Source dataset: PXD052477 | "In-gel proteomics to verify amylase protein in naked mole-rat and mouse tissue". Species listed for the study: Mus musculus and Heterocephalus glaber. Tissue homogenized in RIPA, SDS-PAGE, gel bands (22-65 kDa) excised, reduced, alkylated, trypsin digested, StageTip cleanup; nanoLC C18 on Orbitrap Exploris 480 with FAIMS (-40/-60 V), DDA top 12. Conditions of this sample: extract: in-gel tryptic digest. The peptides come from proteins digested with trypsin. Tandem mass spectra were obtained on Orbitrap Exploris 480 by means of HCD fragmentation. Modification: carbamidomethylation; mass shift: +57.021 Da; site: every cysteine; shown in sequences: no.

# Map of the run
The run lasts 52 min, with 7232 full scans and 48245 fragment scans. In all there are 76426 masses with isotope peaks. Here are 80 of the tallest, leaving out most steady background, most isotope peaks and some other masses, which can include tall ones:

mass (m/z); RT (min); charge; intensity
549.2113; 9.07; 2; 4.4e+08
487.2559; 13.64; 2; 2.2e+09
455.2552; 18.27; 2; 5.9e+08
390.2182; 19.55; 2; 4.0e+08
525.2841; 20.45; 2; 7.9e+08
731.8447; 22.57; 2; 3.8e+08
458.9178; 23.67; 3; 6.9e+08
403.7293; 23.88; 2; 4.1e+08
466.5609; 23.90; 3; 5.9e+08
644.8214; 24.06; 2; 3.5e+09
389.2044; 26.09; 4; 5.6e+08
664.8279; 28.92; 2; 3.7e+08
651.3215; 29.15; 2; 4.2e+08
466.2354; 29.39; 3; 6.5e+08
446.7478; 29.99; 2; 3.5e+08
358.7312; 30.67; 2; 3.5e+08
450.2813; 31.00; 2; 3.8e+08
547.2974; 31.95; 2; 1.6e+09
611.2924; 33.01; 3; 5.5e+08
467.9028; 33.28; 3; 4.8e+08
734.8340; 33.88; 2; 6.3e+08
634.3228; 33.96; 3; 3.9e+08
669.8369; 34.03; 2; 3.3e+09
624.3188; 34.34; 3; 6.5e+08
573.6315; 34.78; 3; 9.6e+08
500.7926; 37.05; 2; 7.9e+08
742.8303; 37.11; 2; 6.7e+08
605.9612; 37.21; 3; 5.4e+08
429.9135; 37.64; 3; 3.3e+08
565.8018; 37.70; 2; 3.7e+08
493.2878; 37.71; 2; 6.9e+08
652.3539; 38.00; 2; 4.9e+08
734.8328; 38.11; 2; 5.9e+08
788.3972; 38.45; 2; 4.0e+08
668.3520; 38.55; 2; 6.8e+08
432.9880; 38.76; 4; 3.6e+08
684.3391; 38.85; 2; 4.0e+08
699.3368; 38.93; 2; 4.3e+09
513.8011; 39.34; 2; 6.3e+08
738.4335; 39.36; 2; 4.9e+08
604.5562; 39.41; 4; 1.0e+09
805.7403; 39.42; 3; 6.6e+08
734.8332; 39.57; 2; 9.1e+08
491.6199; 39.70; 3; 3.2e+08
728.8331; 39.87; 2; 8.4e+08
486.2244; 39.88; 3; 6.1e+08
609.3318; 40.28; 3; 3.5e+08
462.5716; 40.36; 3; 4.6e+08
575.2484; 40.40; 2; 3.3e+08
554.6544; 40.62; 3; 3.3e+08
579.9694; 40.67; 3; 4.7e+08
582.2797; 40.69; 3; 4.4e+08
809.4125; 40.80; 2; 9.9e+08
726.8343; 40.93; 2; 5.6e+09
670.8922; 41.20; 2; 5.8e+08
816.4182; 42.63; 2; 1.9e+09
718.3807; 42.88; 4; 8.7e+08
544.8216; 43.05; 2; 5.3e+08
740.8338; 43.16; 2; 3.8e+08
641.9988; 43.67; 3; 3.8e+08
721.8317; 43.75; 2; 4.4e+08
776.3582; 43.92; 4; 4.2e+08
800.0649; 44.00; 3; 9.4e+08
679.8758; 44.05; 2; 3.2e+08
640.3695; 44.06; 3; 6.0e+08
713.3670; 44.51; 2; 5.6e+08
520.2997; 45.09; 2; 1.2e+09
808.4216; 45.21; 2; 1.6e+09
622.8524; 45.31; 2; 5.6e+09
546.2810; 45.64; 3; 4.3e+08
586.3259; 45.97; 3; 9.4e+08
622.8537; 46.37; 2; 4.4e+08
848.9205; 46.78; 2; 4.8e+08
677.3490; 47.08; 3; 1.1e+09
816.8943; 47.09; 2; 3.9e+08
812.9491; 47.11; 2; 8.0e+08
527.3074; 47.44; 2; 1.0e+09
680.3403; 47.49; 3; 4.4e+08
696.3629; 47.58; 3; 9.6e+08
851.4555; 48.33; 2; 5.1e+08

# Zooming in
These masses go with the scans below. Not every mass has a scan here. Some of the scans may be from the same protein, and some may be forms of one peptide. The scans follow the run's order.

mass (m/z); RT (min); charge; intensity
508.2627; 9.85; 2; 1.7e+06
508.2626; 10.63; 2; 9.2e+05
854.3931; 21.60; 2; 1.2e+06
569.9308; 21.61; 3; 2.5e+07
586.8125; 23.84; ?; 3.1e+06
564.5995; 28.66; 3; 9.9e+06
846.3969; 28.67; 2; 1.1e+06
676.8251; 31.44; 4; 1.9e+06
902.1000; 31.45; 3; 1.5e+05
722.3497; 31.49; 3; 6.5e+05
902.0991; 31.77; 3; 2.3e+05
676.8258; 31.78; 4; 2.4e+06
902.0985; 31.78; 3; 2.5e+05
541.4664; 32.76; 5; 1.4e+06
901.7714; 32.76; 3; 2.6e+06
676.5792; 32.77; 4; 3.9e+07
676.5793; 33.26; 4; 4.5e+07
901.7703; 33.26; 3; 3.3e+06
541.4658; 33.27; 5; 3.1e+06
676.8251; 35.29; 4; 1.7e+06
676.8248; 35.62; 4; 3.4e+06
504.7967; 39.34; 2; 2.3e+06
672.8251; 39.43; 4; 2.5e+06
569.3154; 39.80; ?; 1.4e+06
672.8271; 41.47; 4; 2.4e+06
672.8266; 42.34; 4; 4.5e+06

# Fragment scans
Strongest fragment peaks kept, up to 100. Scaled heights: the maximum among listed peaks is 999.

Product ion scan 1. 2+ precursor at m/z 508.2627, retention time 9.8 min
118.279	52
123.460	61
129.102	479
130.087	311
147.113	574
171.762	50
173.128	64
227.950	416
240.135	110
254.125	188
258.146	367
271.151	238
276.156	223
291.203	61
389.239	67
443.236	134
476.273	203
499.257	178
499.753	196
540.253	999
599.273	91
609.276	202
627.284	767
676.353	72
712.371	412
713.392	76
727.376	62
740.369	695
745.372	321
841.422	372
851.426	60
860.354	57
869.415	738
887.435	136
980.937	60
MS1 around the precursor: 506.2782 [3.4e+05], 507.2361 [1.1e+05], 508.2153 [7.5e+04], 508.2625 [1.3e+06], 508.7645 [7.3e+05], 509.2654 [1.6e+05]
Sequences that fit:
- NRPGN(+0.98)SLEK 99%
Fragment assignments:
147.113	y_1 +K
276.156	y_2 +E
389.239	y_3 +L
476.273	y_4 +S
745.372	y_7 +PGN(+0.98)
271.151	b_2 +NR
540.253	b_5 +PGN(+0.98)
627.284	b_6 +S
740.369	b_7 +L
869.415	b_8 +E
129.102	y_1-H2O
130.087	y_1-NH3
258.146	y_2-H2O
254.125	b_2-NH3
609.276	b_6-H2O
712.371	a_7
841.422	a_8
499.257	parent-H2O^2
499.753	parent-NH3^2

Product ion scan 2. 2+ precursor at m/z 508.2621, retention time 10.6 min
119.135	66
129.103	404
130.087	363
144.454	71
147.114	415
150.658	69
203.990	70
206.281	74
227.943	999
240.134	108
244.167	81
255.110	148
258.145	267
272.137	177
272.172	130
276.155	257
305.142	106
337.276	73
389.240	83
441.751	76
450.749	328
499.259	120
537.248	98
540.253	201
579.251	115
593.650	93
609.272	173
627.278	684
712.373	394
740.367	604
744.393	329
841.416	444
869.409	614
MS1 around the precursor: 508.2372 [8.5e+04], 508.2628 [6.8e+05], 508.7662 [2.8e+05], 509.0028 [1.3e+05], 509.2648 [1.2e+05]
Same precursor as scan 1. A modification may sit on another residue here, which would move the fragments between the two sites. Shared peaks include scan 1's b_5, b_6, b_7, b_8, y_1, y_2 and y_3.
Sequences that fit:
- N(+0.98)RPGNSLEK 99%
Fragment assignments:
147.114	y_1 +K
276.155	y_2 +E
389.240	y_3 +L
744.393	y_7
450.749	y_8^2 +R
272.137	b_2 +N(+0.98)R
540.253	b_5 +PGN
627.278	b_6 +S
740.367	b_7 +L
869.409	b_8 +E
129.103	y_1-H2O
130.087	y_1-NH3
258.145	y_2-H2O
441.751	y_8-H2O^2
255.110	b_2-NH3
609.272	b_6-H2O
305.142	b_6-H2O^2
712.373	a_7
841.416	a_8
499.259	parent-H2O^2

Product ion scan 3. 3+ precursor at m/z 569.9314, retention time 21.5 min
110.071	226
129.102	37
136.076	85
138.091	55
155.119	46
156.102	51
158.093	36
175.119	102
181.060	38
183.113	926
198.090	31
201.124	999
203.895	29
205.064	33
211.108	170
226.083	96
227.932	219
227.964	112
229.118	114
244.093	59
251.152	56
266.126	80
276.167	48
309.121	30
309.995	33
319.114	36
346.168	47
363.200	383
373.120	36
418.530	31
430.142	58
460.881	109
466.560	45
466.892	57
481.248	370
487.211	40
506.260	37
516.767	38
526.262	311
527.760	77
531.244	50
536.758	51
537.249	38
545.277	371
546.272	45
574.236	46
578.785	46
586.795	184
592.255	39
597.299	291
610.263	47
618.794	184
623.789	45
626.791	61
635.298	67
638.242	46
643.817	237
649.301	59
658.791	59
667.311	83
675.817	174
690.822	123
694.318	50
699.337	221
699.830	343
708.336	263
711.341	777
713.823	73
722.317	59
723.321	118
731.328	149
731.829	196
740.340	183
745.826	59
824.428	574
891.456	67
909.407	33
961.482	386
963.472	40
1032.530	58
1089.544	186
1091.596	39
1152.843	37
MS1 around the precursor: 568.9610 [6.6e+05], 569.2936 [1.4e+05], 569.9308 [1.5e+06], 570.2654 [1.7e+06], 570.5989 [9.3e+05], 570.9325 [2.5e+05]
Sequences that fit:
- EVENM(+15.99)GAHLNAYSTR 99%
Fragment assignments:
175.119	y_1 +R
276.167	y_2 +T
363.200	y_3 +S
526.262	y_4 +Y
597.299	y_5 +A
711.341	y_6 +N
824.428	y_7 +L
961.482	y_8 +H
481.248	y_8^2
1032.530	y_9 +A
516.767	y_9^2
1089.544	y_10 +G
545.277	y_10^2
618.794	y_11^2 +M(+15.99)
675.817	y_12^2 +N
740.340	y_13^2 +E
229.118	b_2 +EV
158.093	y_1-NH3
694.318	y_6-NH3
536.758	y_10-NH3^2
586.795	y_11-CH4SO^2
643.817	y_12-CH4SO^2
708.336	y_13-CH4SO^2
731.328	y_13-H2O^2
731.829	y_13-NH3^2
211.108	b_2-H2O
201.124	a_2
205.064	int(M(+15.99)G)
226.083	int(EN-H2O)
244.093	int(EN)
251.152	int(HL)
266.126	int(GAH)
110.071	H immonium
136.076	Y immonium

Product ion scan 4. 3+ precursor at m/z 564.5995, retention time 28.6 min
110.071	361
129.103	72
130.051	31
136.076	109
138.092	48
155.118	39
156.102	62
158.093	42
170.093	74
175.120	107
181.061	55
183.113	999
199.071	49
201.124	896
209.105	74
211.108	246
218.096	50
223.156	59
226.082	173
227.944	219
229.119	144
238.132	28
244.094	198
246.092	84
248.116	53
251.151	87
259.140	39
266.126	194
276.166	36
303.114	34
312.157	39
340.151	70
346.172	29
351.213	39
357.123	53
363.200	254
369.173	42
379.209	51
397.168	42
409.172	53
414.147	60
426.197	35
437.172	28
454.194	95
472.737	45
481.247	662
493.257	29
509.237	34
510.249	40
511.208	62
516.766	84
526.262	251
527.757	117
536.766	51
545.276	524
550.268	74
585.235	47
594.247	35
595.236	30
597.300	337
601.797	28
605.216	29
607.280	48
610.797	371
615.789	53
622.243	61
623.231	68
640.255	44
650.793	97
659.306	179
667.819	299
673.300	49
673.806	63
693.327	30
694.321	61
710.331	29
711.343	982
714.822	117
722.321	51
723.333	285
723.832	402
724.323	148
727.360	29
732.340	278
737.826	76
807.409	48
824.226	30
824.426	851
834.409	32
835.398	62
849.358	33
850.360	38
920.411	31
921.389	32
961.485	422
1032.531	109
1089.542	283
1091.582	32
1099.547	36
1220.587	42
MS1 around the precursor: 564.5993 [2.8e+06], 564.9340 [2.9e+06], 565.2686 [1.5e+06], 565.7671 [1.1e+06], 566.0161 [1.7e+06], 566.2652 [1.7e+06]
Compared with scan 3, this peptide measures about 16.00 Da lighter. Recurring here: that scan's y_6, y_7, y_8, y_8^2, y_9, y_9^2, y_10 and y_10^2. Shifted by that mass, divided by the ion's charge: that scan's y_11^2 to 610.797, y_12^2 to 667.819, y_13^2 to 732.340.
Sequences that fit:
- EVENMGAHLNAYSTR 99%
Fragment assignments:
175.120	y_1 +R
276.166	y_2 +T
363.200	y_3 +S
526.262	y_4 +Y
597.300	y_5 +A
711.343	y_6 +N
824.426	y_7 +L
961.485	y_8 +H
481.247	y_8^2
1032.531	y_9 +A
516.766	y_9^2
1089.542	y_10 +G
545.276	y_10^2
1220.587	y_11 +M
610.797	y_11^2
667.819	y_12^2 +N
732.340	y_13^2 +E
229.119	b_2 +EV
158.093	y_1-NH3
259.140	y_2-NH3
346.172	y_3-NH3
509.237	y_4-NH3
693.327	y_6-H2O
694.321	y_6-NH3
472.737	y_8-NH3^2
536.766	y_10-NH3^2
601.797	y_11-H2O^2
659.306	y_12-NH3^2
723.333	y_13-H2O^2
723.832	y_13-NH3^2
211.108	b_2-H2O
340.151	b_3-H2O
454.194	b_4-H2O
585.235	b_5-H2O
850.360	b_8-H2O
201.124	a_2
209.105	int(AH)
218.096	int(NM-CO)
223.156	int(HL-CO)
226.082	int(EN-H2O)
244.094	int(EN)
246.092	int(NM)
251.151	int(HL)
266.126	int(GAH)
303.114	int(NMG)
379.209	int(GAHL)
397.168	int(MGAH)
110.071	H immonium
136.076	Y immonium

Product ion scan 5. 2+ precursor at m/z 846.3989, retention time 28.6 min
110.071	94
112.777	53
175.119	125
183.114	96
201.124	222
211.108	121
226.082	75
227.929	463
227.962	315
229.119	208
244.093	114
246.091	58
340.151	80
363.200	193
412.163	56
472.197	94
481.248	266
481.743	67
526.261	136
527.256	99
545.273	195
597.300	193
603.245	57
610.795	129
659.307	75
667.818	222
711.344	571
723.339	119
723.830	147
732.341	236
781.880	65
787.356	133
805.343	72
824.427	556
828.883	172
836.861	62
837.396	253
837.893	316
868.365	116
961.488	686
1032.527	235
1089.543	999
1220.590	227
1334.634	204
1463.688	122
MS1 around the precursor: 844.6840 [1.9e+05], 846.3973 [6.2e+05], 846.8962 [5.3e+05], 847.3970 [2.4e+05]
The same neutral mass as scan 4, at another charge and at about the same time. Recurring here: that scan's y_8^2, y_9, y_10, y_10^2, y_11, y_11^2, y_12^2 and y_13^2.
Sequences that fit:
- EVENMGAHLNAYSTR 99%
Fragment assignments:
175.119	y_1 +R
363.200	y_3 +ST
526.261	y_4 +Y
597.300	y_5 +A
711.344	y_6 +N
824.427	y_7 +L
961.488	y_8 +H
481.248	y_8^2
1032.527	y_9 +A
1089.543	y_10 +G
545.273	y_10^2
1220.590	y_11 +M
610.795	y_11^2
1334.634	y_12 +N
667.818	y_12^2
1463.688	y_13 +E
732.341	y_13^2
781.880	y_14^2 +V
229.119	b_2 +EV
603.245	b_5 +ENM
868.365	b_8 +GAH
659.307	y_12-NH3^2
723.339	y_13-H2O^2
723.830	y_13-NH3^2
211.108	b_2-H2O
340.151	b_3-H2O
201.124	a_2
837.396	parent-H2O^2
837.893	parent-NH3^2
226.082	int(EN-H2O)
244.093	int(EN)
246.091	int(NM)
110.071	H immonium

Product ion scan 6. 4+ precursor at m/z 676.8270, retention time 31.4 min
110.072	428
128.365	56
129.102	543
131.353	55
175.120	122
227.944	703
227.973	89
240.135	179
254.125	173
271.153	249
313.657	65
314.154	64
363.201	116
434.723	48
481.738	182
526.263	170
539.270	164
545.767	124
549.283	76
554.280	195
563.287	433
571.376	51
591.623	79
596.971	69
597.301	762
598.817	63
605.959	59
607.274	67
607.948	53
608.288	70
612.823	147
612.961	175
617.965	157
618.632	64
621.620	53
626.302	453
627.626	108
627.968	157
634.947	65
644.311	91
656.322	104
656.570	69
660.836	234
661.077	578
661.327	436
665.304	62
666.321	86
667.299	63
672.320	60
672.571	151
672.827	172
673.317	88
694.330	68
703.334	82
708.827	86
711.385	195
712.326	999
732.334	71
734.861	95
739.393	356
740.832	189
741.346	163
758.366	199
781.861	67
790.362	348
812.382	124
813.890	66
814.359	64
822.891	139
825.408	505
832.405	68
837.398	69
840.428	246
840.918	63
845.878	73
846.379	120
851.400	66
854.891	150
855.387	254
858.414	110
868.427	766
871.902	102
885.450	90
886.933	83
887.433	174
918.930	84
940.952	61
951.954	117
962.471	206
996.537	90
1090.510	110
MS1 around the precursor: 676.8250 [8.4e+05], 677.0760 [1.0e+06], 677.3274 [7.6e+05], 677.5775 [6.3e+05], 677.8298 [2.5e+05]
Compared with scan 3, the neutral mass is about 996.51 Da heavier. The peaks in common include that scan's y_1, y_3, y_4 and y_5.
Sequences that fit:
- NRPGNSLEKEVENM(+15.99)GAHLN(+0.98)AYSTR 99%
Fragment assignments:
175.120	y_1 +R
363.201	y_3 +ST
526.263	y_4 +Y
597.301	y_5 +A
712.326	y_6 +N(+0.98)
825.408	y_7 +L
962.471	y_8 +H
481.738	y_8^2
1090.510	y_10 +GA
545.767	y_10^2
740.832	y_13^2 +ENM(+15.99)
790.362	y_14^2 +V
854.891	y_15^2 +E
918.930	y_16^2 +K
612.961	y_16^3
271.153	b_2 +NR
539.270	b_5 +PGN
626.302	b_6 +S
313.657	b_6^2
739.393	b_7 +L
868.427	b_8 +E
434.723	b_8^2
996.537	b_9 +K
563.287	b_10^2 +E
612.823	b_11^2 +V
871.902	b_16^2
703.334	b_19^3 +HLN(+0.98)
667.299	y_12-H2O^2
708.827	y_13-CH4SO^2
758.366	y_14-CH4SO^2
781.861	y_14-NH3^2
822.891	y_15-CH4SO^2
845.878	y_15-H2O^2
846.379	y_15-NH3^2
886.933	y_16-CH4SO^2
254.125	b_2-NH3
608.288	b_6-H2O
851.400	b_8-NH3
554.280	b_10-H2O^2
840.428	a_8
672.320	parent-H2O^4
672.571	parent-NH3^4
110.072	H immonium
672.827	parent-NH3^4+i
855.387	y_15^2+i
887.433	y_16-CH4SO^2+i

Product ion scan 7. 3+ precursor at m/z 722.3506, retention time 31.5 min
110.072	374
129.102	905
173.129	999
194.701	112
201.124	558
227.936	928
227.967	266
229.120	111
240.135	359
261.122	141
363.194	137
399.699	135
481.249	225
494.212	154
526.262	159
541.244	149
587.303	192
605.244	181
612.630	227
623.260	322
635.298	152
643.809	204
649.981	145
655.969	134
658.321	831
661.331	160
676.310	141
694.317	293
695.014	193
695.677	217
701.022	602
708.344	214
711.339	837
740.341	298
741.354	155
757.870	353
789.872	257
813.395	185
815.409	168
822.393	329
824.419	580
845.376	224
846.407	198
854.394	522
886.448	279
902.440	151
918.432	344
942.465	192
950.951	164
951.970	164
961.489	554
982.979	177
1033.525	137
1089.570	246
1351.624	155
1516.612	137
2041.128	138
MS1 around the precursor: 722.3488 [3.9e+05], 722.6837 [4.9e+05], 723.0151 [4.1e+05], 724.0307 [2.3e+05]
Compared with scan 3, the neutral mass is about 457.26 Da heavier. Shared peaks include that scan's y_3, y_4, y_6, y_7, y_8, y_8^2 and y_13^2.
Sequences that fit:
- SLEKEVENM(+15.99)GAHLNAYSTR 99%
Fragment assignments:
363.194	y_3 +STR
526.262	y_4 +Y
711.339	y_6 +NA
824.419	y_7 +L
961.489	y_8 +H
481.249	y_8^2
740.341	y_13^2
789.872	y_14^2 +V
854.394	y_15^2 +E
918.432	y_16^2 +K
612.630	y_16^3
982.979	y_17^2 +E
201.124	b_2 +SL
587.303	b_5 +EKE
815.409	b_7 +VE
694.317	y_6-NH3
757.870	y_14-CH4SO^2
822.393	y_15-CH4SO^2
845.376	y_15-H2O^2
399.699	b_7-NH3^2
173.129	a_2
229.120	int(EV)
110.072	H immonium

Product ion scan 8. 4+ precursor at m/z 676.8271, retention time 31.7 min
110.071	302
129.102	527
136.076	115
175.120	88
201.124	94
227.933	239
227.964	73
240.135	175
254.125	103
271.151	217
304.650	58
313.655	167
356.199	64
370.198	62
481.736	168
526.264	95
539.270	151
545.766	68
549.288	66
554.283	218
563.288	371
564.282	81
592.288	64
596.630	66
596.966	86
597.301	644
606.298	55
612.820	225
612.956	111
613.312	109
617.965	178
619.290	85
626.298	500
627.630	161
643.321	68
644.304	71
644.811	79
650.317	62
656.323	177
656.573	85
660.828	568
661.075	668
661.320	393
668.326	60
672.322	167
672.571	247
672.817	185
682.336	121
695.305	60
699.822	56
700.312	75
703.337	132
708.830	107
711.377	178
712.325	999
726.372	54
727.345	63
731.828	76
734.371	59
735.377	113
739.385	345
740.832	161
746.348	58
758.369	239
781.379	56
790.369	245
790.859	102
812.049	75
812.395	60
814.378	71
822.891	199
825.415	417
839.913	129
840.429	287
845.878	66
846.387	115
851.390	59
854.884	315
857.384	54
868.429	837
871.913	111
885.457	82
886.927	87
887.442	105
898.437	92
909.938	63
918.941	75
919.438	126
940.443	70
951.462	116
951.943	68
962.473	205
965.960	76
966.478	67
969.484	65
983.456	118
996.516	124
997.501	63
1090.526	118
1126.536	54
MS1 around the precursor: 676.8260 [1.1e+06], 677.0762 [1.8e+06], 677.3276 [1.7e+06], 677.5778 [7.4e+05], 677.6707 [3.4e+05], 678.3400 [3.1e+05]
The same precursor as scan 6 and at about the same time. Shared peaks include scan 6's y_8^2, y_10, y_10^2, y_13^2, y_14^2, y_15^2, y_16^2 and y_16^3.
Sequences that fit:
- NRPGNSLEKEVENM(+15.99)GAHLN(+0.98)AYSTR 99%
Fragment assignments:
175.120	y_1 +R
526.264	y_4 +YST
597.301	y_5 +A
712.325	y_6 +N(+0.98)
825.415	y_7 +L
962.473	y_8 +H
481.736	y_8^2
1090.526	y_10 +GA
545.766	y_10^2
619.290	y_11^2 +M(+15.99)
740.832	y_13^2 +EN
790.369	y_14^2 +V
854.884	y_15^2 +E
918.941	y_16^2 +K
612.956	y_16^3
983.456	y_17^2 +E
812.049	y_22^3
271.151	b_2 +NR
539.270	b_5 +PGN
626.298	b_6 +S
313.655	b_6^2
739.385	b_7 +L
370.198	b_7^2
868.429	b_8 +E
996.516	b_9 +K
563.288	b_10^2 +E
612.820	b_11^2 +V
734.371	b_13^2 +EN
871.913	b_16^2 +M(+15.99)GA
940.443	b_17^2 +H
703.337	b_19^3 +LN(+0.98)
781.379	b_21^3 +AY
695.305	y_6-NH3
708.830	y_13-CH4SO^2
731.828	y_13-H2O^2
758.369	y_14-CH4SO^2
822.891	y_15-CH4SO^2
845.878	y_15-H2O^2
846.387	y_15-NH3^2
909.938	y_16-H2O^2
951.462	y_17-CH4SO^2
254.125	b_2-NH3
304.650	b_6-H2O^2
851.390	b_8-NH3
554.283	b_10-H2O^2
668.326	b_12-H2O^2
660.828	parent-CH4SO^4
672.322	parent-H2O^4
672.571	parent-NH3^4
201.124	int(SL)
110.071	H immonium
136.076	Y immonium
661.075	parent-CH4SO^4+i
661.320	parent-CH4SO^4+2i
672.817	parent-NH3^4+i
919.438	y_16^2+i

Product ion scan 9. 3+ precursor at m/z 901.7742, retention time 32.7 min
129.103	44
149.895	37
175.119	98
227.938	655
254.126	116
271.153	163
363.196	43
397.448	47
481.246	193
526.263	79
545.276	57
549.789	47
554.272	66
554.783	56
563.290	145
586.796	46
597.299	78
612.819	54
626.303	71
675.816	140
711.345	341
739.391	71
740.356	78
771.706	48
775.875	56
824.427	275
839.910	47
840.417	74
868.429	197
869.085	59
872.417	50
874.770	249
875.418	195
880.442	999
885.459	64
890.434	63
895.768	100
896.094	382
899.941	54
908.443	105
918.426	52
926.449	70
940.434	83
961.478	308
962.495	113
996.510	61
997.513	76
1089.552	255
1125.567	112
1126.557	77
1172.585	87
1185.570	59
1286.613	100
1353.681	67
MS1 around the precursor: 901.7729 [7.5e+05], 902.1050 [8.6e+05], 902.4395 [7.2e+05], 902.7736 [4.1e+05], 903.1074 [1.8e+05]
Against scan 6, the neutral mass is about 0.98 Da lighter. Recurring here: that scan's b_7, b_8, b_10^2, b_11^2, y_1, y_3, y_4 and y_5. Shifted by that mass, divided by the ion's charge: scan 6's y_6 to 711.345, y_7 to 824.427, y_8 to 961.478, y_8^2 to 481.246, y_10 to 1089.552.
Sequences that fit:
- NRPGNSLEKEVENM(+15.99)GAHLNAYSTR 99%
Fragment assignments:
175.119	y_1 +R
363.196	y_3 +ST
526.263	y_4 +Y
597.299	y_5 +A
711.345	y_6 +N
824.427	y_7 +L
961.478	y_8 +H
481.246	y_8^2
1089.552	y_10 +GA
545.276	y_10^2
675.816	y_12^2 +NM(+15.99)
918.426	y_16^2
271.153	b_2 +NR
626.303	b_6
739.391	b_7 +L
868.429	b_8 +E
996.510	b_9 +K
1125.567	b_10 +E
563.290	b_10^2
612.819	b_11^2 +V
1353.681	b_12 +E
940.434	b_17^2
1172.585	y_11-CH4SO
1286.613	y_23-NH3^2
254.126	b_2-NH3
554.272	b_10-H2O^2
554.783	b_10-NH3^2
880.442	parent-CH4SO^3
895.768	parent-H2O^3
896.094	parent-NH3^3
997.513	b_9+i

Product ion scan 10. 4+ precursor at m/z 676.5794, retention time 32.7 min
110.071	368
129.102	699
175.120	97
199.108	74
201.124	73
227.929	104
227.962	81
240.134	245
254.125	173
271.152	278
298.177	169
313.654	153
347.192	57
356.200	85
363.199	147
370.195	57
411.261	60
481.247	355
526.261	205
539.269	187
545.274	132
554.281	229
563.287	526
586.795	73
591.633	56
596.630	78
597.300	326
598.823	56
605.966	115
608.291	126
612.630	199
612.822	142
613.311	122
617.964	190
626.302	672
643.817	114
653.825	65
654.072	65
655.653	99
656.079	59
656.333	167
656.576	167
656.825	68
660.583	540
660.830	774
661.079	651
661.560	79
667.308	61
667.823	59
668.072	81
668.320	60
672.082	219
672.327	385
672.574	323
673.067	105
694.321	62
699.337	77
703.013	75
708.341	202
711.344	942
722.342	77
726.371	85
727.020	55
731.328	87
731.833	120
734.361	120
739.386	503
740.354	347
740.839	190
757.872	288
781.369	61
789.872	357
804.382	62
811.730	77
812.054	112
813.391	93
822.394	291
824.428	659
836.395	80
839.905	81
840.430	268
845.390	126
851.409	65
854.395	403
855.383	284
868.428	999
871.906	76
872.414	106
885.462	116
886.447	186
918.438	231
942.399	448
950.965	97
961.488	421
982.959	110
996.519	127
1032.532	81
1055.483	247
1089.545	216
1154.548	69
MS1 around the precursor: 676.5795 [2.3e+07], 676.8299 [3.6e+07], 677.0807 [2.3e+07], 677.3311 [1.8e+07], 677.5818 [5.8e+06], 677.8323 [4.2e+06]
Same neutral mass as scan 9, in a different charge state and at about the same time. The peaks in common include that scan's y_5, y_6, y_7, y_8, y_8^2, y_10, y_10^2 and y_16^2.
Sequences that fit:
- NRPGNSLEKEVENM(+15.99)GAHLNAYSTR 99%
Fragment assignments:
175.120	y_1 +R
363.199	y_3 +ST
526.261	y_4 +Y
597.300	y_5 +A
711.344	y_6 +N
824.428	y_7 +L
961.488	y_8 +H
481.247	y_8^2
1032.532	y_9 +A
1089.545	y_10 +G
545.274	y_10^2
789.872	y_14^2
854.395	y_15^2 +E
918.438	y_16^2 +K
612.630	y_16^3
982.959	y_17^2 +E
722.342	y_19^3 +SL
811.730	y_22^3 +PGN
271.152	b_2 +NR
539.269	b_5 +PGN
626.302	b_6 +S
313.654	b_6^2
739.386	b_7 +L
370.195	b_7^2
868.428	b_8 +E
996.519	b_9 +K
563.287	b_10^2 +E
612.822	b_11^2 +V
734.361	b_13^2 +EN
836.395	b_15^2 +M(+15.99)G
871.906	b_16^2 +A
703.013	b_19^3 +HLN
694.321	y_6-NH3
667.308	y_12-NH3^2
731.328	y_13-H2O^2
731.833	y_13-NH3^2
757.872	y_14-CH4SO^2
822.394	y_15-CH4SO^2
845.390	y_15-H2O^2
886.447	y_16-CH4SO^2
950.965	y_17-CH4SO^2
254.125	b_2-NH3
608.291	b_6-H2O
851.409	b_8-NH3
554.281	b_10-H2O^2
840.430	a_8
660.583	parent-CH4SO^4
672.082	parent-H2O^4
672.327	parent-NH3^4
201.124	int(SL)
110.071	H immonium
660.830	parent-CH4SO^4+i
661.079	parent-CH4SO^4+2i
672.574	parent-NH3^4+i
872.414	b_16^2+i

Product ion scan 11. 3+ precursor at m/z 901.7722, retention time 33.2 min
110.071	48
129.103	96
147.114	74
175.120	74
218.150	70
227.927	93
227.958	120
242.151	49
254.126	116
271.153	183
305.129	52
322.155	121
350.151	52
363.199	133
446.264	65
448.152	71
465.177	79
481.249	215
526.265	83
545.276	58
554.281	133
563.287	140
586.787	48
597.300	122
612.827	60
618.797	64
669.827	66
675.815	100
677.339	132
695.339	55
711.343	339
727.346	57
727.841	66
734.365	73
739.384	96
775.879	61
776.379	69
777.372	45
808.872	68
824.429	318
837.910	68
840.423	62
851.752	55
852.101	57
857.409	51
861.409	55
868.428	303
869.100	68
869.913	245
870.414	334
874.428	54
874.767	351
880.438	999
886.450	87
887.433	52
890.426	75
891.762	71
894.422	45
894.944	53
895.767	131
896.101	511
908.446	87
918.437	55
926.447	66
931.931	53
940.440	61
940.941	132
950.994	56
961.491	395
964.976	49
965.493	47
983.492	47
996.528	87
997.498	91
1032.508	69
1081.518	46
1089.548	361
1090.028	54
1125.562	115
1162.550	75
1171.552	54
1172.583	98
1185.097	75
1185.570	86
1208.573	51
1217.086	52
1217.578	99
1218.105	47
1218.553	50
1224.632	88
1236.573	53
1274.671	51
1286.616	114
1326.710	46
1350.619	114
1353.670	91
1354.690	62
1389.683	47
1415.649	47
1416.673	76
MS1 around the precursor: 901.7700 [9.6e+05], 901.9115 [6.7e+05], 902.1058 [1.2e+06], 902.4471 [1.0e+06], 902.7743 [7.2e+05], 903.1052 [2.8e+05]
Same precursor as scan 9. The peaks in common include scan 9's y_6, y_7, y_8, y_8^2, y_10, y_10^2, y_12^2 and y_16^2.
Sequences that fit:
- NRPGNSLEKEVENM(+15.99)GAHLNAYSTR 99%
Fragment assignments:
175.120	y_1 +R
363.199	y_3 +ST
526.265	y_4 +Y
597.300	y_5 +A
711.343	y_6 +N
824.429	y_7 +L
961.491	y_8 +H
481.249	y_8^2
1032.508	y_9 +A
1089.548	y_10 +G
545.276	y_10^2
1236.573	y_11 +M(+15.99)
618.797	y_11^2
1350.619	y_12 +N
675.815	y_12^2
918.437	y_16^2
1217.086	y_22^2
271.153	b_2 +NR
739.384	b_7
868.428	b_8 +E
996.528	b_9 +K
1125.562	b_10 +E
563.287	b_10^2
1224.632	b_11 +V
612.827	b_11^2
1353.670	b_12 +E
677.339	b_12^2
734.365	b_13^2 +N
940.440	b_17^2
1172.583	y_11-CH4SO
1218.553	y_11-H2O
1208.573	y_22-NH3^2
1286.616	y_23-NH3^2
254.126	b_2-NH3
554.281	b_10-H2O^2
931.931	b_17-NH3^2
1162.550	b_21-NH3^2
880.438	parent-CH4SO^3
895.767	parent-H2O^3
896.101	parent-NH3^3
448.152	int(ENM(+15.99)G)
110.071	H immonium
940.941	b_17^2+i
1217.578	y_22^2+i

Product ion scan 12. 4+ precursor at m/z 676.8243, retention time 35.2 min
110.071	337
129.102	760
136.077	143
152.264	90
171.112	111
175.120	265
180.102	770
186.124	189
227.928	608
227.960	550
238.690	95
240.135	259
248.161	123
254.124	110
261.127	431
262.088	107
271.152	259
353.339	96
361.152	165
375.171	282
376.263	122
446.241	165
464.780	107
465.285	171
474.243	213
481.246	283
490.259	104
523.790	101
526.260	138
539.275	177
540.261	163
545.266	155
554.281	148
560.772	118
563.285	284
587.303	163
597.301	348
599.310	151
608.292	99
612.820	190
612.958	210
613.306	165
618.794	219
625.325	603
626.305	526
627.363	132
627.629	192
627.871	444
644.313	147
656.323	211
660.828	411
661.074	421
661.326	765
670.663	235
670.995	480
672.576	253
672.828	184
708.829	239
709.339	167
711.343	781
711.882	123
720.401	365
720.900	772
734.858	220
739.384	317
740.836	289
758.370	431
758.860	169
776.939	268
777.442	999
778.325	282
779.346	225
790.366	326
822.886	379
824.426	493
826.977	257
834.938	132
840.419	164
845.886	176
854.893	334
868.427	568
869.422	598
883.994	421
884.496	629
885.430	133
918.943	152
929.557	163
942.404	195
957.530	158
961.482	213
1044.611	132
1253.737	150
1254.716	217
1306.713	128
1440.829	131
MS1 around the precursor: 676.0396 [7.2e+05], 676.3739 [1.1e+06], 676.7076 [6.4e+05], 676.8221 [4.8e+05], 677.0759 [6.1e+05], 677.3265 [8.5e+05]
Same precursor as scan 6, but 4 min later. A modification may sit on another residue here, which would move the fragments between the two sites. Shared peaks include that scan's y_1, y_4, y_5, y_13^2, y_14^2, y_15^2, y_16^2 and y_16^3.
Sequences that fit:
- NRPGNSLEKEVEN(+0.98)M(+15.99)GAHLNAYSTR 98%
Fragment assignments:
175.120	y_1 +R
526.260	y_4 +YST
597.301	y_5 +A
711.343	y_6 +N
824.426	y_7 +L
961.482	y_8 +H
481.246	y_8^2
545.266	y_10^2 +GA
618.794	y_11^2 +M(+15.99)
740.836	y_13^2 +EN(+0.98)
790.366	y_14^2 +V
854.893	y_15^2 +E
918.943	y_16^2 +K
612.958	y_16^3
271.152	b_2 +NR
136.077	b_2^2
539.275	b_5 +PGN
626.305	b_6 +S
739.384	b_7 +L
868.427	b_8 +E
563.285	b_10^2 +KE
612.820	b_11^2 +V
734.858	b_13^2 +EN(+0.98)
627.629	b_17^3
708.829	y_13-CH4SO^2
822.886	y_15-CH4SO^2
845.886	y_15-H2O^2
254.124	b_2-NH3
608.292	b_6-H2O
490.259	b_9-NH3^2
554.281	b_10-H2O^2
660.828	parent-CH4SO^4
672.576	parent-NH3^4
110.071	H immonium
661.074	parent-CH4SO^4+i
661.326	parent-CH4SO^4+2i
672.828	parent-NH3^4+i
869.422	b_8+i

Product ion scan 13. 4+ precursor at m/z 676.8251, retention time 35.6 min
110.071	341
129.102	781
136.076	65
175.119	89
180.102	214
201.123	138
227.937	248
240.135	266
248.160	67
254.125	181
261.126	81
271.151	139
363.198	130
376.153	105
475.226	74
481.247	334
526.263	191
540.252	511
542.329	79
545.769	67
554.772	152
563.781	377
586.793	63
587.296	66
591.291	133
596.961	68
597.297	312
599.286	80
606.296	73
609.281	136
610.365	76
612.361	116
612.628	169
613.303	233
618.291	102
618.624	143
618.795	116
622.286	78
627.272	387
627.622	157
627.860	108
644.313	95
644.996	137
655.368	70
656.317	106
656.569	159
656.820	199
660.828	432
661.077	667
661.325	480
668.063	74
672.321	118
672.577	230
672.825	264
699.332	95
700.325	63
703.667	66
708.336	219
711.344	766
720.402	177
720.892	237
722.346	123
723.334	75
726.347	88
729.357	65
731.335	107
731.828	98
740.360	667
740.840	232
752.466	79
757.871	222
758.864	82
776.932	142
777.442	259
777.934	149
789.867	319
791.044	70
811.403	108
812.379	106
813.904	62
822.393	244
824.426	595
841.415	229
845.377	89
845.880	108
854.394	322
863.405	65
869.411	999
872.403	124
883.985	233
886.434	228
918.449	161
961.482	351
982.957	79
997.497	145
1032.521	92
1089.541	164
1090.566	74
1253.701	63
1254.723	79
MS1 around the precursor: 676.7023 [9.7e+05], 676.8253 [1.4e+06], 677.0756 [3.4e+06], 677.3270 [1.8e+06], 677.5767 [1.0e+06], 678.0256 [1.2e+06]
The same precursor as scan 12 and at about the same time. A modification may sit on another residue here, which would move the fragments between the two sites. Recurring here: scan 12's y_1, y_4, y_5, y_6, y_7, y_8, y_8^2 and y_11^2.
Sequences that fit:
- NRPGN(+0.98)SLEKEVENM(+15.99)GAHLNAYSTR 95%
Fragment assignments:
175.119	y_1 +R
363.198	y_3 +ST
526.263	y_4 +Y
597.297	y_5 +A
711.344	y_6 +N
824.426	y_7 +L
961.482	y_8 +H
481.247	y_8^2
1032.521	y_9 +A
1089.541	y_10 +G
618.795	y_11^2 +M(+15.99)
789.867	y_14^2 +VEN
854.394	y_15^2 +E
918.449	y_16^2 +K
612.628	y_16^3
982.957	y_17^2 +E
722.346	y_19^3 +SL
271.151	b_2 +NR
540.252	b_5 +PGN(+0.98)
740.360	b_7 +SL
869.411	b_8 +E
997.497	b_9 +K
563.781	b_10^2 +E
613.303	b_11^2 +V
872.403	b_16^2
627.622	b_17^3 +H
586.793	y_11-CH4SO^2
731.335	y_13-H2O^2
731.828	y_13-NH3^2
757.871	y_14-CH4SO^2
822.393	y_15-CH4SO^2
845.377	y_15-H2O^2
845.880	y_15-NH3^2
886.434	y_16-CH4SO^2
254.125	b_2-NH3
609.281	b_6-H2O
723.334	b_7-NH3
554.772	b_10-H2O^2
726.347	b_13-NH3^2
863.405	b_16-H2O^2
841.415	a_8
660.828	parent-CH4SO^4
672.321	parent-H2O^4
672.577	parent-NH3^4
201.123	int(SL)
110.071	H immonium
136.076	Y immonium
587.296	y_11-CH4SO^2+i
661.077	parent-CH4SO^4+i
661.325	parent-CH4SO^4+2i
672.825	parent-NH3^4+i

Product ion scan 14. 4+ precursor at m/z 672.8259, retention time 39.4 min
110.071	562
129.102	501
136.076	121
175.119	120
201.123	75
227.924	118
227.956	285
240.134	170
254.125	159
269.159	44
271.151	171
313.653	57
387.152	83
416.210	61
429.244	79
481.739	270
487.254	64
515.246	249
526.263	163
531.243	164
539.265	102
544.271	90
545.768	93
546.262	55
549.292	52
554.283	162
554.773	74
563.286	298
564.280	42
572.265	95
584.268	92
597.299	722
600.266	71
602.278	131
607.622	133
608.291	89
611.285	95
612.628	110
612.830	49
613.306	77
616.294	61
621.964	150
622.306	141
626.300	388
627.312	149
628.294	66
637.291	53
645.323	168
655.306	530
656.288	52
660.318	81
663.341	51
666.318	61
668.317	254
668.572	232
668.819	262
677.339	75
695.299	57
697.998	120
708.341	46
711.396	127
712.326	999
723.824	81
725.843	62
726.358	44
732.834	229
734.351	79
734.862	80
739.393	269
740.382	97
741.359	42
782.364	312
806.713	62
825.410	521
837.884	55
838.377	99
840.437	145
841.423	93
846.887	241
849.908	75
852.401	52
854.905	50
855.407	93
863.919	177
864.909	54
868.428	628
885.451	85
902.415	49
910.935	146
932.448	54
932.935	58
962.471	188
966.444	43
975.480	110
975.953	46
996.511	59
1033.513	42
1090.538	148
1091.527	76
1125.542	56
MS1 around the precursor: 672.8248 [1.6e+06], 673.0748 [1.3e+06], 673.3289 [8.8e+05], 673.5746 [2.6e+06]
Relative to scan 12, this peptide measures about 15.99 Da lighter. Shared peaks include that scan's b_6, b_7, b_8, b_10^2, b_11^2, y_1, y_4 and y_5. Shifted by that mass, divided by the ion's charge: that scan's y_13^2 to 732.834, y_14^2 to 782.364, y_15^2 to 846.887, y_16^2 to 910.935, y_16^3 to 607.622.
Sequences that fit:
- NRPGNSLEKEVENMGAHLN(+0.98)AYSTR 99%
Fragment assignments:
175.119	y_1 +R
526.263	y_4 +YST
597.299	y_5 +A
712.326	y_6 +N(+0.98)
825.410	y_7 +L
962.471	y_8 +H
481.739	y_8^2
1033.513	y_9 +A
1090.538	y_10 +G
545.768	y_10^2
611.285	y_11^2 +M
668.317	y_12^2 +N
732.834	y_13^2 +E
782.364	y_14^2 +V
846.887	y_15^2 +E
910.935	y_16^2 +K
607.622	y_16^3
806.713	y_22^3
271.151	b_2 +NR
539.265	b_5 +PGN
626.300	b_6 +S
313.653	b_6^2
739.393	b_7 +L
868.428	b_8 +E
996.511	b_9 +K
563.286	b_10^2 +E
612.830	b_11^2 +V
677.339	b_12^2 +E
734.351	b_13^2 +N
863.919	b_16^2 +MGA
932.448	b_17^2 +H
621.964	b_17^3
697.998	b_19^3 +LN(+0.98)
695.299	y_6-NH3
602.278	y_11-H2O^2
723.824	y_13-H2O^2
837.884	y_15-H2O^2
838.377	y_15-NH3^2
902.415	y_16-NH3^2
966.444	y_17-H2O^2
254.125	b_2-NH3
608.291	b_6-H2O
554.283	b_10-H2O^2
554.773	b_10-NH3^2
668.819	b_12-NH3^2
725.843	b_13-NH3^2
854.905	b_16-H2O^2
855.407	b_16-NH3^2
840.437	a_8
668.572	parent-NH3^4
201.123	int(SL)
110.071	H immonium
136.076	Y immonium

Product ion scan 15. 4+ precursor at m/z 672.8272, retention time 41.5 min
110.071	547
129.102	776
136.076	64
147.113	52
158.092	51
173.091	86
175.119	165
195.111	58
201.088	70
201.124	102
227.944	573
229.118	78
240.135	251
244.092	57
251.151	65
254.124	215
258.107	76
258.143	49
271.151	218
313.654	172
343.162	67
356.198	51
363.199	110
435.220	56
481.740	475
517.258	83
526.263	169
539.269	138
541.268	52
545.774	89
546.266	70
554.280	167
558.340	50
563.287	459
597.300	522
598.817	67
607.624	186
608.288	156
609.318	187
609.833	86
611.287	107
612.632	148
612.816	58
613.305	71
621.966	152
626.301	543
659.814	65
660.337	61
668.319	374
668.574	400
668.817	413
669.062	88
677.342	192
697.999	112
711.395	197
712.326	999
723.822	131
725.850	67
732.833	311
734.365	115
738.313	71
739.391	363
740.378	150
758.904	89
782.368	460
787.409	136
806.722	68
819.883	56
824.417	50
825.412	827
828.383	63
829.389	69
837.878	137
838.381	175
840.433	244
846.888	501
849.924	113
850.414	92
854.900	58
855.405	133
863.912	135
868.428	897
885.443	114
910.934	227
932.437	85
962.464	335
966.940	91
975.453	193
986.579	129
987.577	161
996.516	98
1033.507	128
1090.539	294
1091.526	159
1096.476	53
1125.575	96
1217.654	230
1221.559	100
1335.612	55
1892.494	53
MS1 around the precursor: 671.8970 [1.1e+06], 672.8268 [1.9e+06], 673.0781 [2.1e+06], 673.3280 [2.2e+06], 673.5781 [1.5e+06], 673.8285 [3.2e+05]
Same precursor as scan 14, but 2 min later. The peaks in common include that scan's y_11^2, y_12^2, y_13^2, y_14^2, y_15^2, y_16^2, y_16^3 and y_22^3.
Sequences that fit:
- NRPGNSLEKEVENMGAHLN(+0.98)AYSTR 99%
Fragment assignments:
175.119	y_1 +R
363.199	y_3 +ST
526.263	y_4 +Y
597.300	y_5 +A
712.326	y_6 +N(+0.98)
825.412	y_7 +L
962.464	y_8 +H
481.740	y_8^2
1033.507	y_9 +A
517.258	y_9^2
1090.539	y_10 +G
545.774	y_10^2
1221.559	y_11 +M
611.287	y_11^2
1335.612	y_12 +N
668.319	y_12^2
732.833	y_13^2 +E
782.368	y_14^2 +V
846.888	y_15^2 +E
910.934	y_16^2 +K
607.624	y_16^3
975.453	y_17^2 +E
806.722	y_22^3
271.151	b_2 +NR
539.269	b_5 +PGN
626.301	b_6 +S
313.654	b_6^2
739.391	b_7 +L
868.428	b_8 +E
996.516	b_9 +K
1125.575	b_10 +E
563.287	b_10^2
612.816	b_11^2 +V
677.342	b_12^2 +E
734.365	b_13^2 +N
863.912	b_16^2 +MGA
932.437	b_17^2 +H
621.966	b_17^3
697.999	b_19^3 +LN(+0.98)
158.092	y_1-NH3
723.822	y_13-H2O^2
837.878	y_15-H2O^2
838.381	y_15-NH3^2
966.940	y_17-NH3^2
254.124	b_2-NH3
608.288	b_6-H2O
850.414	b_8-H2O
554.280	b_10-H2O^2
725.850	b_13-NH3^2
819.883	b_15-NH3^2
854.900	b_16-H2O^2
855.405	b_16-NH3^2
711.395	a_7
840.433	a_8
668.574	parent-NH3^4
201.124	int(SL)
229.118	int(EV)
240.135	int(EK-H2O)
244.092	int(EN)
251.151	int(HL)
258.143	int(EK)
343.162	int(VEN)
110.071	H immonium
136.076	Y immonium
668.817	y_12^2+i

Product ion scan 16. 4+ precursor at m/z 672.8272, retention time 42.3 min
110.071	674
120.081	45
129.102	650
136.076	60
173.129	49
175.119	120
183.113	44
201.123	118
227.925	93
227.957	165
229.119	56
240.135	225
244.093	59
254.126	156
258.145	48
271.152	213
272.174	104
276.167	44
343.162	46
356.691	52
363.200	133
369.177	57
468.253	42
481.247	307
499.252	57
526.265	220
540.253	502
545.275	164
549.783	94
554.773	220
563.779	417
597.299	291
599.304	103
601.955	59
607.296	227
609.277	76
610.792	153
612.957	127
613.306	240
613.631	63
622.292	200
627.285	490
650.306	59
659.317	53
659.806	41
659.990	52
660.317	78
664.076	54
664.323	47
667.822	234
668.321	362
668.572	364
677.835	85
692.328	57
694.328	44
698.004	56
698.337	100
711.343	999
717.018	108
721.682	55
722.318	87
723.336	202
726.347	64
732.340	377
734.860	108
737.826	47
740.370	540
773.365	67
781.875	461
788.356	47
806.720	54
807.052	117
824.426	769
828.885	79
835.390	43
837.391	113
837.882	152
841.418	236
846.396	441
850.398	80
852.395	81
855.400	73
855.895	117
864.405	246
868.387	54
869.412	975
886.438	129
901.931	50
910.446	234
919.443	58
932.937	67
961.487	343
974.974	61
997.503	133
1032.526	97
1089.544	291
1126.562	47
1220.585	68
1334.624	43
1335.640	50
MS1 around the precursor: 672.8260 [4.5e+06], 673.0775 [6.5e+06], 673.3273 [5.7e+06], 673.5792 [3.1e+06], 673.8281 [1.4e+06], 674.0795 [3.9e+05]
The same precursor as scan 15. A modification may sit on another residue here, which would move the fragments between the two sites. The peaks in common include scan 15's b_2, b_19^3, y_1, y_3, y_4, y_5 and y_22^3.
Sequences that fit:
- NRPGN(+0.98)SLEKEVENMGAHLNAYSTR 98%
Fragment assignments:
175.119	y_1 +R
276.167	y_2 +T
363.200	y_3 +S
526.265	y_4 +Y
597.299	y_5 +A
711.343	y_6 +N
824.426	y_7 +L
961.487	y_8 +H
481.247	y_8^2
1032.526	y_9 +A
1089.544	y_10 +G
545.275	y_10^2
1220.585	y_11 +M
610.792	y_11^2
1334.624	y_12 +N
667.822	y_12^2
732.340	y_13^2 +E
781.875	y_14^2 +V
846.396	y_15^2 +E
910.446	y_16^2 +K
607.296	y_16^3
650.306	y_17^3 +E
717.018	y_19^3 +SL
806.720	y_22^3 +PGN(+0.98)
271.152	b_2 +NR
540.253	b_5 +PGN(+0.98)
627.285	b_6 +S
740.370	b_7 +L
869.412	b_8 +E
997.503	b_9 +K
499.252	b_9^2
563.779	b_10^2 +E
677.835	b_12^2 +VE
734.860	b_13^2 +N
828.885	b_15^2 +MG
864.405	b_16^2 +A
932.937	b_17^2 +H
622.292	b_17^3
659.990	b_18^3 +L
698.004	b_19^3 +N
721.682	b_20^3 +A
773.365	y_14-NH3^2
837.391	y_15-H2O^2
837.882	y_15-NH3^2
901.931	y_16-NH3^2
254.126	b_2-NH3
609.277	b_6-H2O
723.336	b_7-NH3
852.395	b_8-NH3
554.773	b_10-H2O^2
726.347	b_13-NH3^2
855.400	b_16-H2O^2
855.895	b_16-NH3^2
841.418	a_8
668.321	parent-H2O^4
668.572	parent-NH3^4
173.129	int(SL-CO)
183.113	int(SL-H2O)
201.123	int(SL)
229.119	int(EV)
240.135	int(EK-H2O)
244.093	int(EN)
258.145	int(EK)
343.162	int(VEN)
110.071	H immonium
136.076	Y immonium
698.337	b_19^3+i
807.052	y_22^3+i

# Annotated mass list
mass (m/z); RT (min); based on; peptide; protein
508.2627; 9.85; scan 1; NRPGN(+0.98)SLEK; Cytochrome b-c1 complex subunit 1, mitochondrial (G5AVL7)
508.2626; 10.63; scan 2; N(+0.98)RPGNSLEK; Cytochrome b-c1 complex subunit 1, mitochondrial (G5AVL7)
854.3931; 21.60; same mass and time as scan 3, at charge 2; EVENM(+15.99)GAHLNAYSTR; Cytochrome b-c1 complex subunit 1, mitochondrial (G5AVL7)
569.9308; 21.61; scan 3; EVENM(+15.99)GAHLNAYSTR; Cytochrome b-c1 complex subunit 1, mitochondrial (G5AVL7)
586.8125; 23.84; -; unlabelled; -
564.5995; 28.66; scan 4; EVENMGAHLNAYSTR; Cytochrome b-c1 complex subunit 1, mitochondrial (G5AVL7)
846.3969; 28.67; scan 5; EVENMGAHLNAYSTR; Cytochrome b-c1 complex subunit 1, mitochondrial (G5AVL7)
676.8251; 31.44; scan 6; NRPGNSLEKEVENM(+15.99)GAHLN(+0.98)AYSTR; Cytochrome b-c1 complex subunit 1, mitochondrial (G5AVL7)
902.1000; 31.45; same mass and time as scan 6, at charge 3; NRPGNSLEKEVENM(+15.99)GAHLN(+0.98)AYSTR; Cytochrome b-c1 complex subunit 1, mitochondrial (G5AVL7)
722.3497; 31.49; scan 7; SLEKEVENM(+15.99)GAHLNAYSTR; Cytochrome b-c1 complex subunit 1, mitochondrial (G5AVL7)
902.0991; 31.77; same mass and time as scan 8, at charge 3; NRPGNSLEKEVENM(+15.99)GAHLN(+0.98)AYSTR; Cytochrome b-c1 complex subunit 1, mitochondrial (G5AVL7)
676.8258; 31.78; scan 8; NRPGNSLEKEVENM(+15.99)GAHLN(+0.98)AYSTR; Cytochrome b-c1 complex subunit 1, mitochondrial (G5AVL7)
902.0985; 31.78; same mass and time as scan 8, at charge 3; NRPGNSLEKEVENM(+15.99)GAHLN(+0.98)AYSTR; Cytochrome b-c1 complex subunit 1, mitochondrial (G5AVL7)
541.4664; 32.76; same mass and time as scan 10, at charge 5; NRPGNSLEKEVENM(+15.99)GAHLNAYSTR; Cytochrome b-c1 complex subunit 1, mitochondrial (G5AVL7)
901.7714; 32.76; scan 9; NRPGNSLEKEVENM(+15.99)GAHLNAYSTR; Cytochrome b-c1 complex subunit 1, mitochondrial (G5AVL7)
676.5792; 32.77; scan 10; NRPGNSLEKEVENM(+15.99)GAHLNAYSTR; Cytochrome b-c1 complex subunit 1, mitochondrial (G5AVL7)
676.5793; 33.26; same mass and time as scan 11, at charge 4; NRPGNSLEKEVENM(+15.99)GAHLNAYSTR; Cytochrome b-c1 complex subunit 1, mitochondrial (G5AVL7)
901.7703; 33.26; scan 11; NRPGNSLEKEVENM(+15.99)GAHLNAYSTR; Cytochrome b-c1 complex subunit 1, mitochondrial (G5AVL7)
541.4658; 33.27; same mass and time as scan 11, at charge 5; NRPGNSLEKEVENM(+15.99)GAHLNAYSTR; Cytochrome b-c1 complex subunit 1, mitochondrial (G5AVL7)
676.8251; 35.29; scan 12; NRPGNSLEKEVEN(+0.98)M(+15.99)GAHLNAYSTR; Cytochrome b-c1 complex subunit 1, mitochondrial (G5AVL7)
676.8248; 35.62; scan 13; NRPGN(+0.98)SLEKEVENM(+15.99)GAHLNAYSTR; Cytochrome b-c1 complex subunit 1, mitochondrial (G5AVL7)
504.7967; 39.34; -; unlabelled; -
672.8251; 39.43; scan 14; NRPGNSLEKEVENMGAHLN(+0.98)AYSTR; Cytochrome b-c1 complex subunit 1, mitochondrial (G5AVL7)
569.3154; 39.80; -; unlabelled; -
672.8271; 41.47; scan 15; NRPGNSLEKEVENMGAHLN(+0.98)AYSTR; Cytochrome b-c1 complex subunit 1, mitochondrial (G5AVL7)
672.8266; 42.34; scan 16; NRPGN(+0.98)SLEKEVENMGAHLNAYSTR; Cytochrome b-c1 complex subunit 1, mitochondrial (G5AVL7)

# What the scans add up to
- Scans 1, 2, 3, 4, 5, 6, 7, 8, 9, 10, 11, 12, 13, 14, 15 and 16: 4 peptides of Cytochrome b-c1 complex subunit 1, mitochondrial (LOC101719627, G5AVL7, Heterocephalus glaber). These scans cover residues 103-126 of its 480 residues.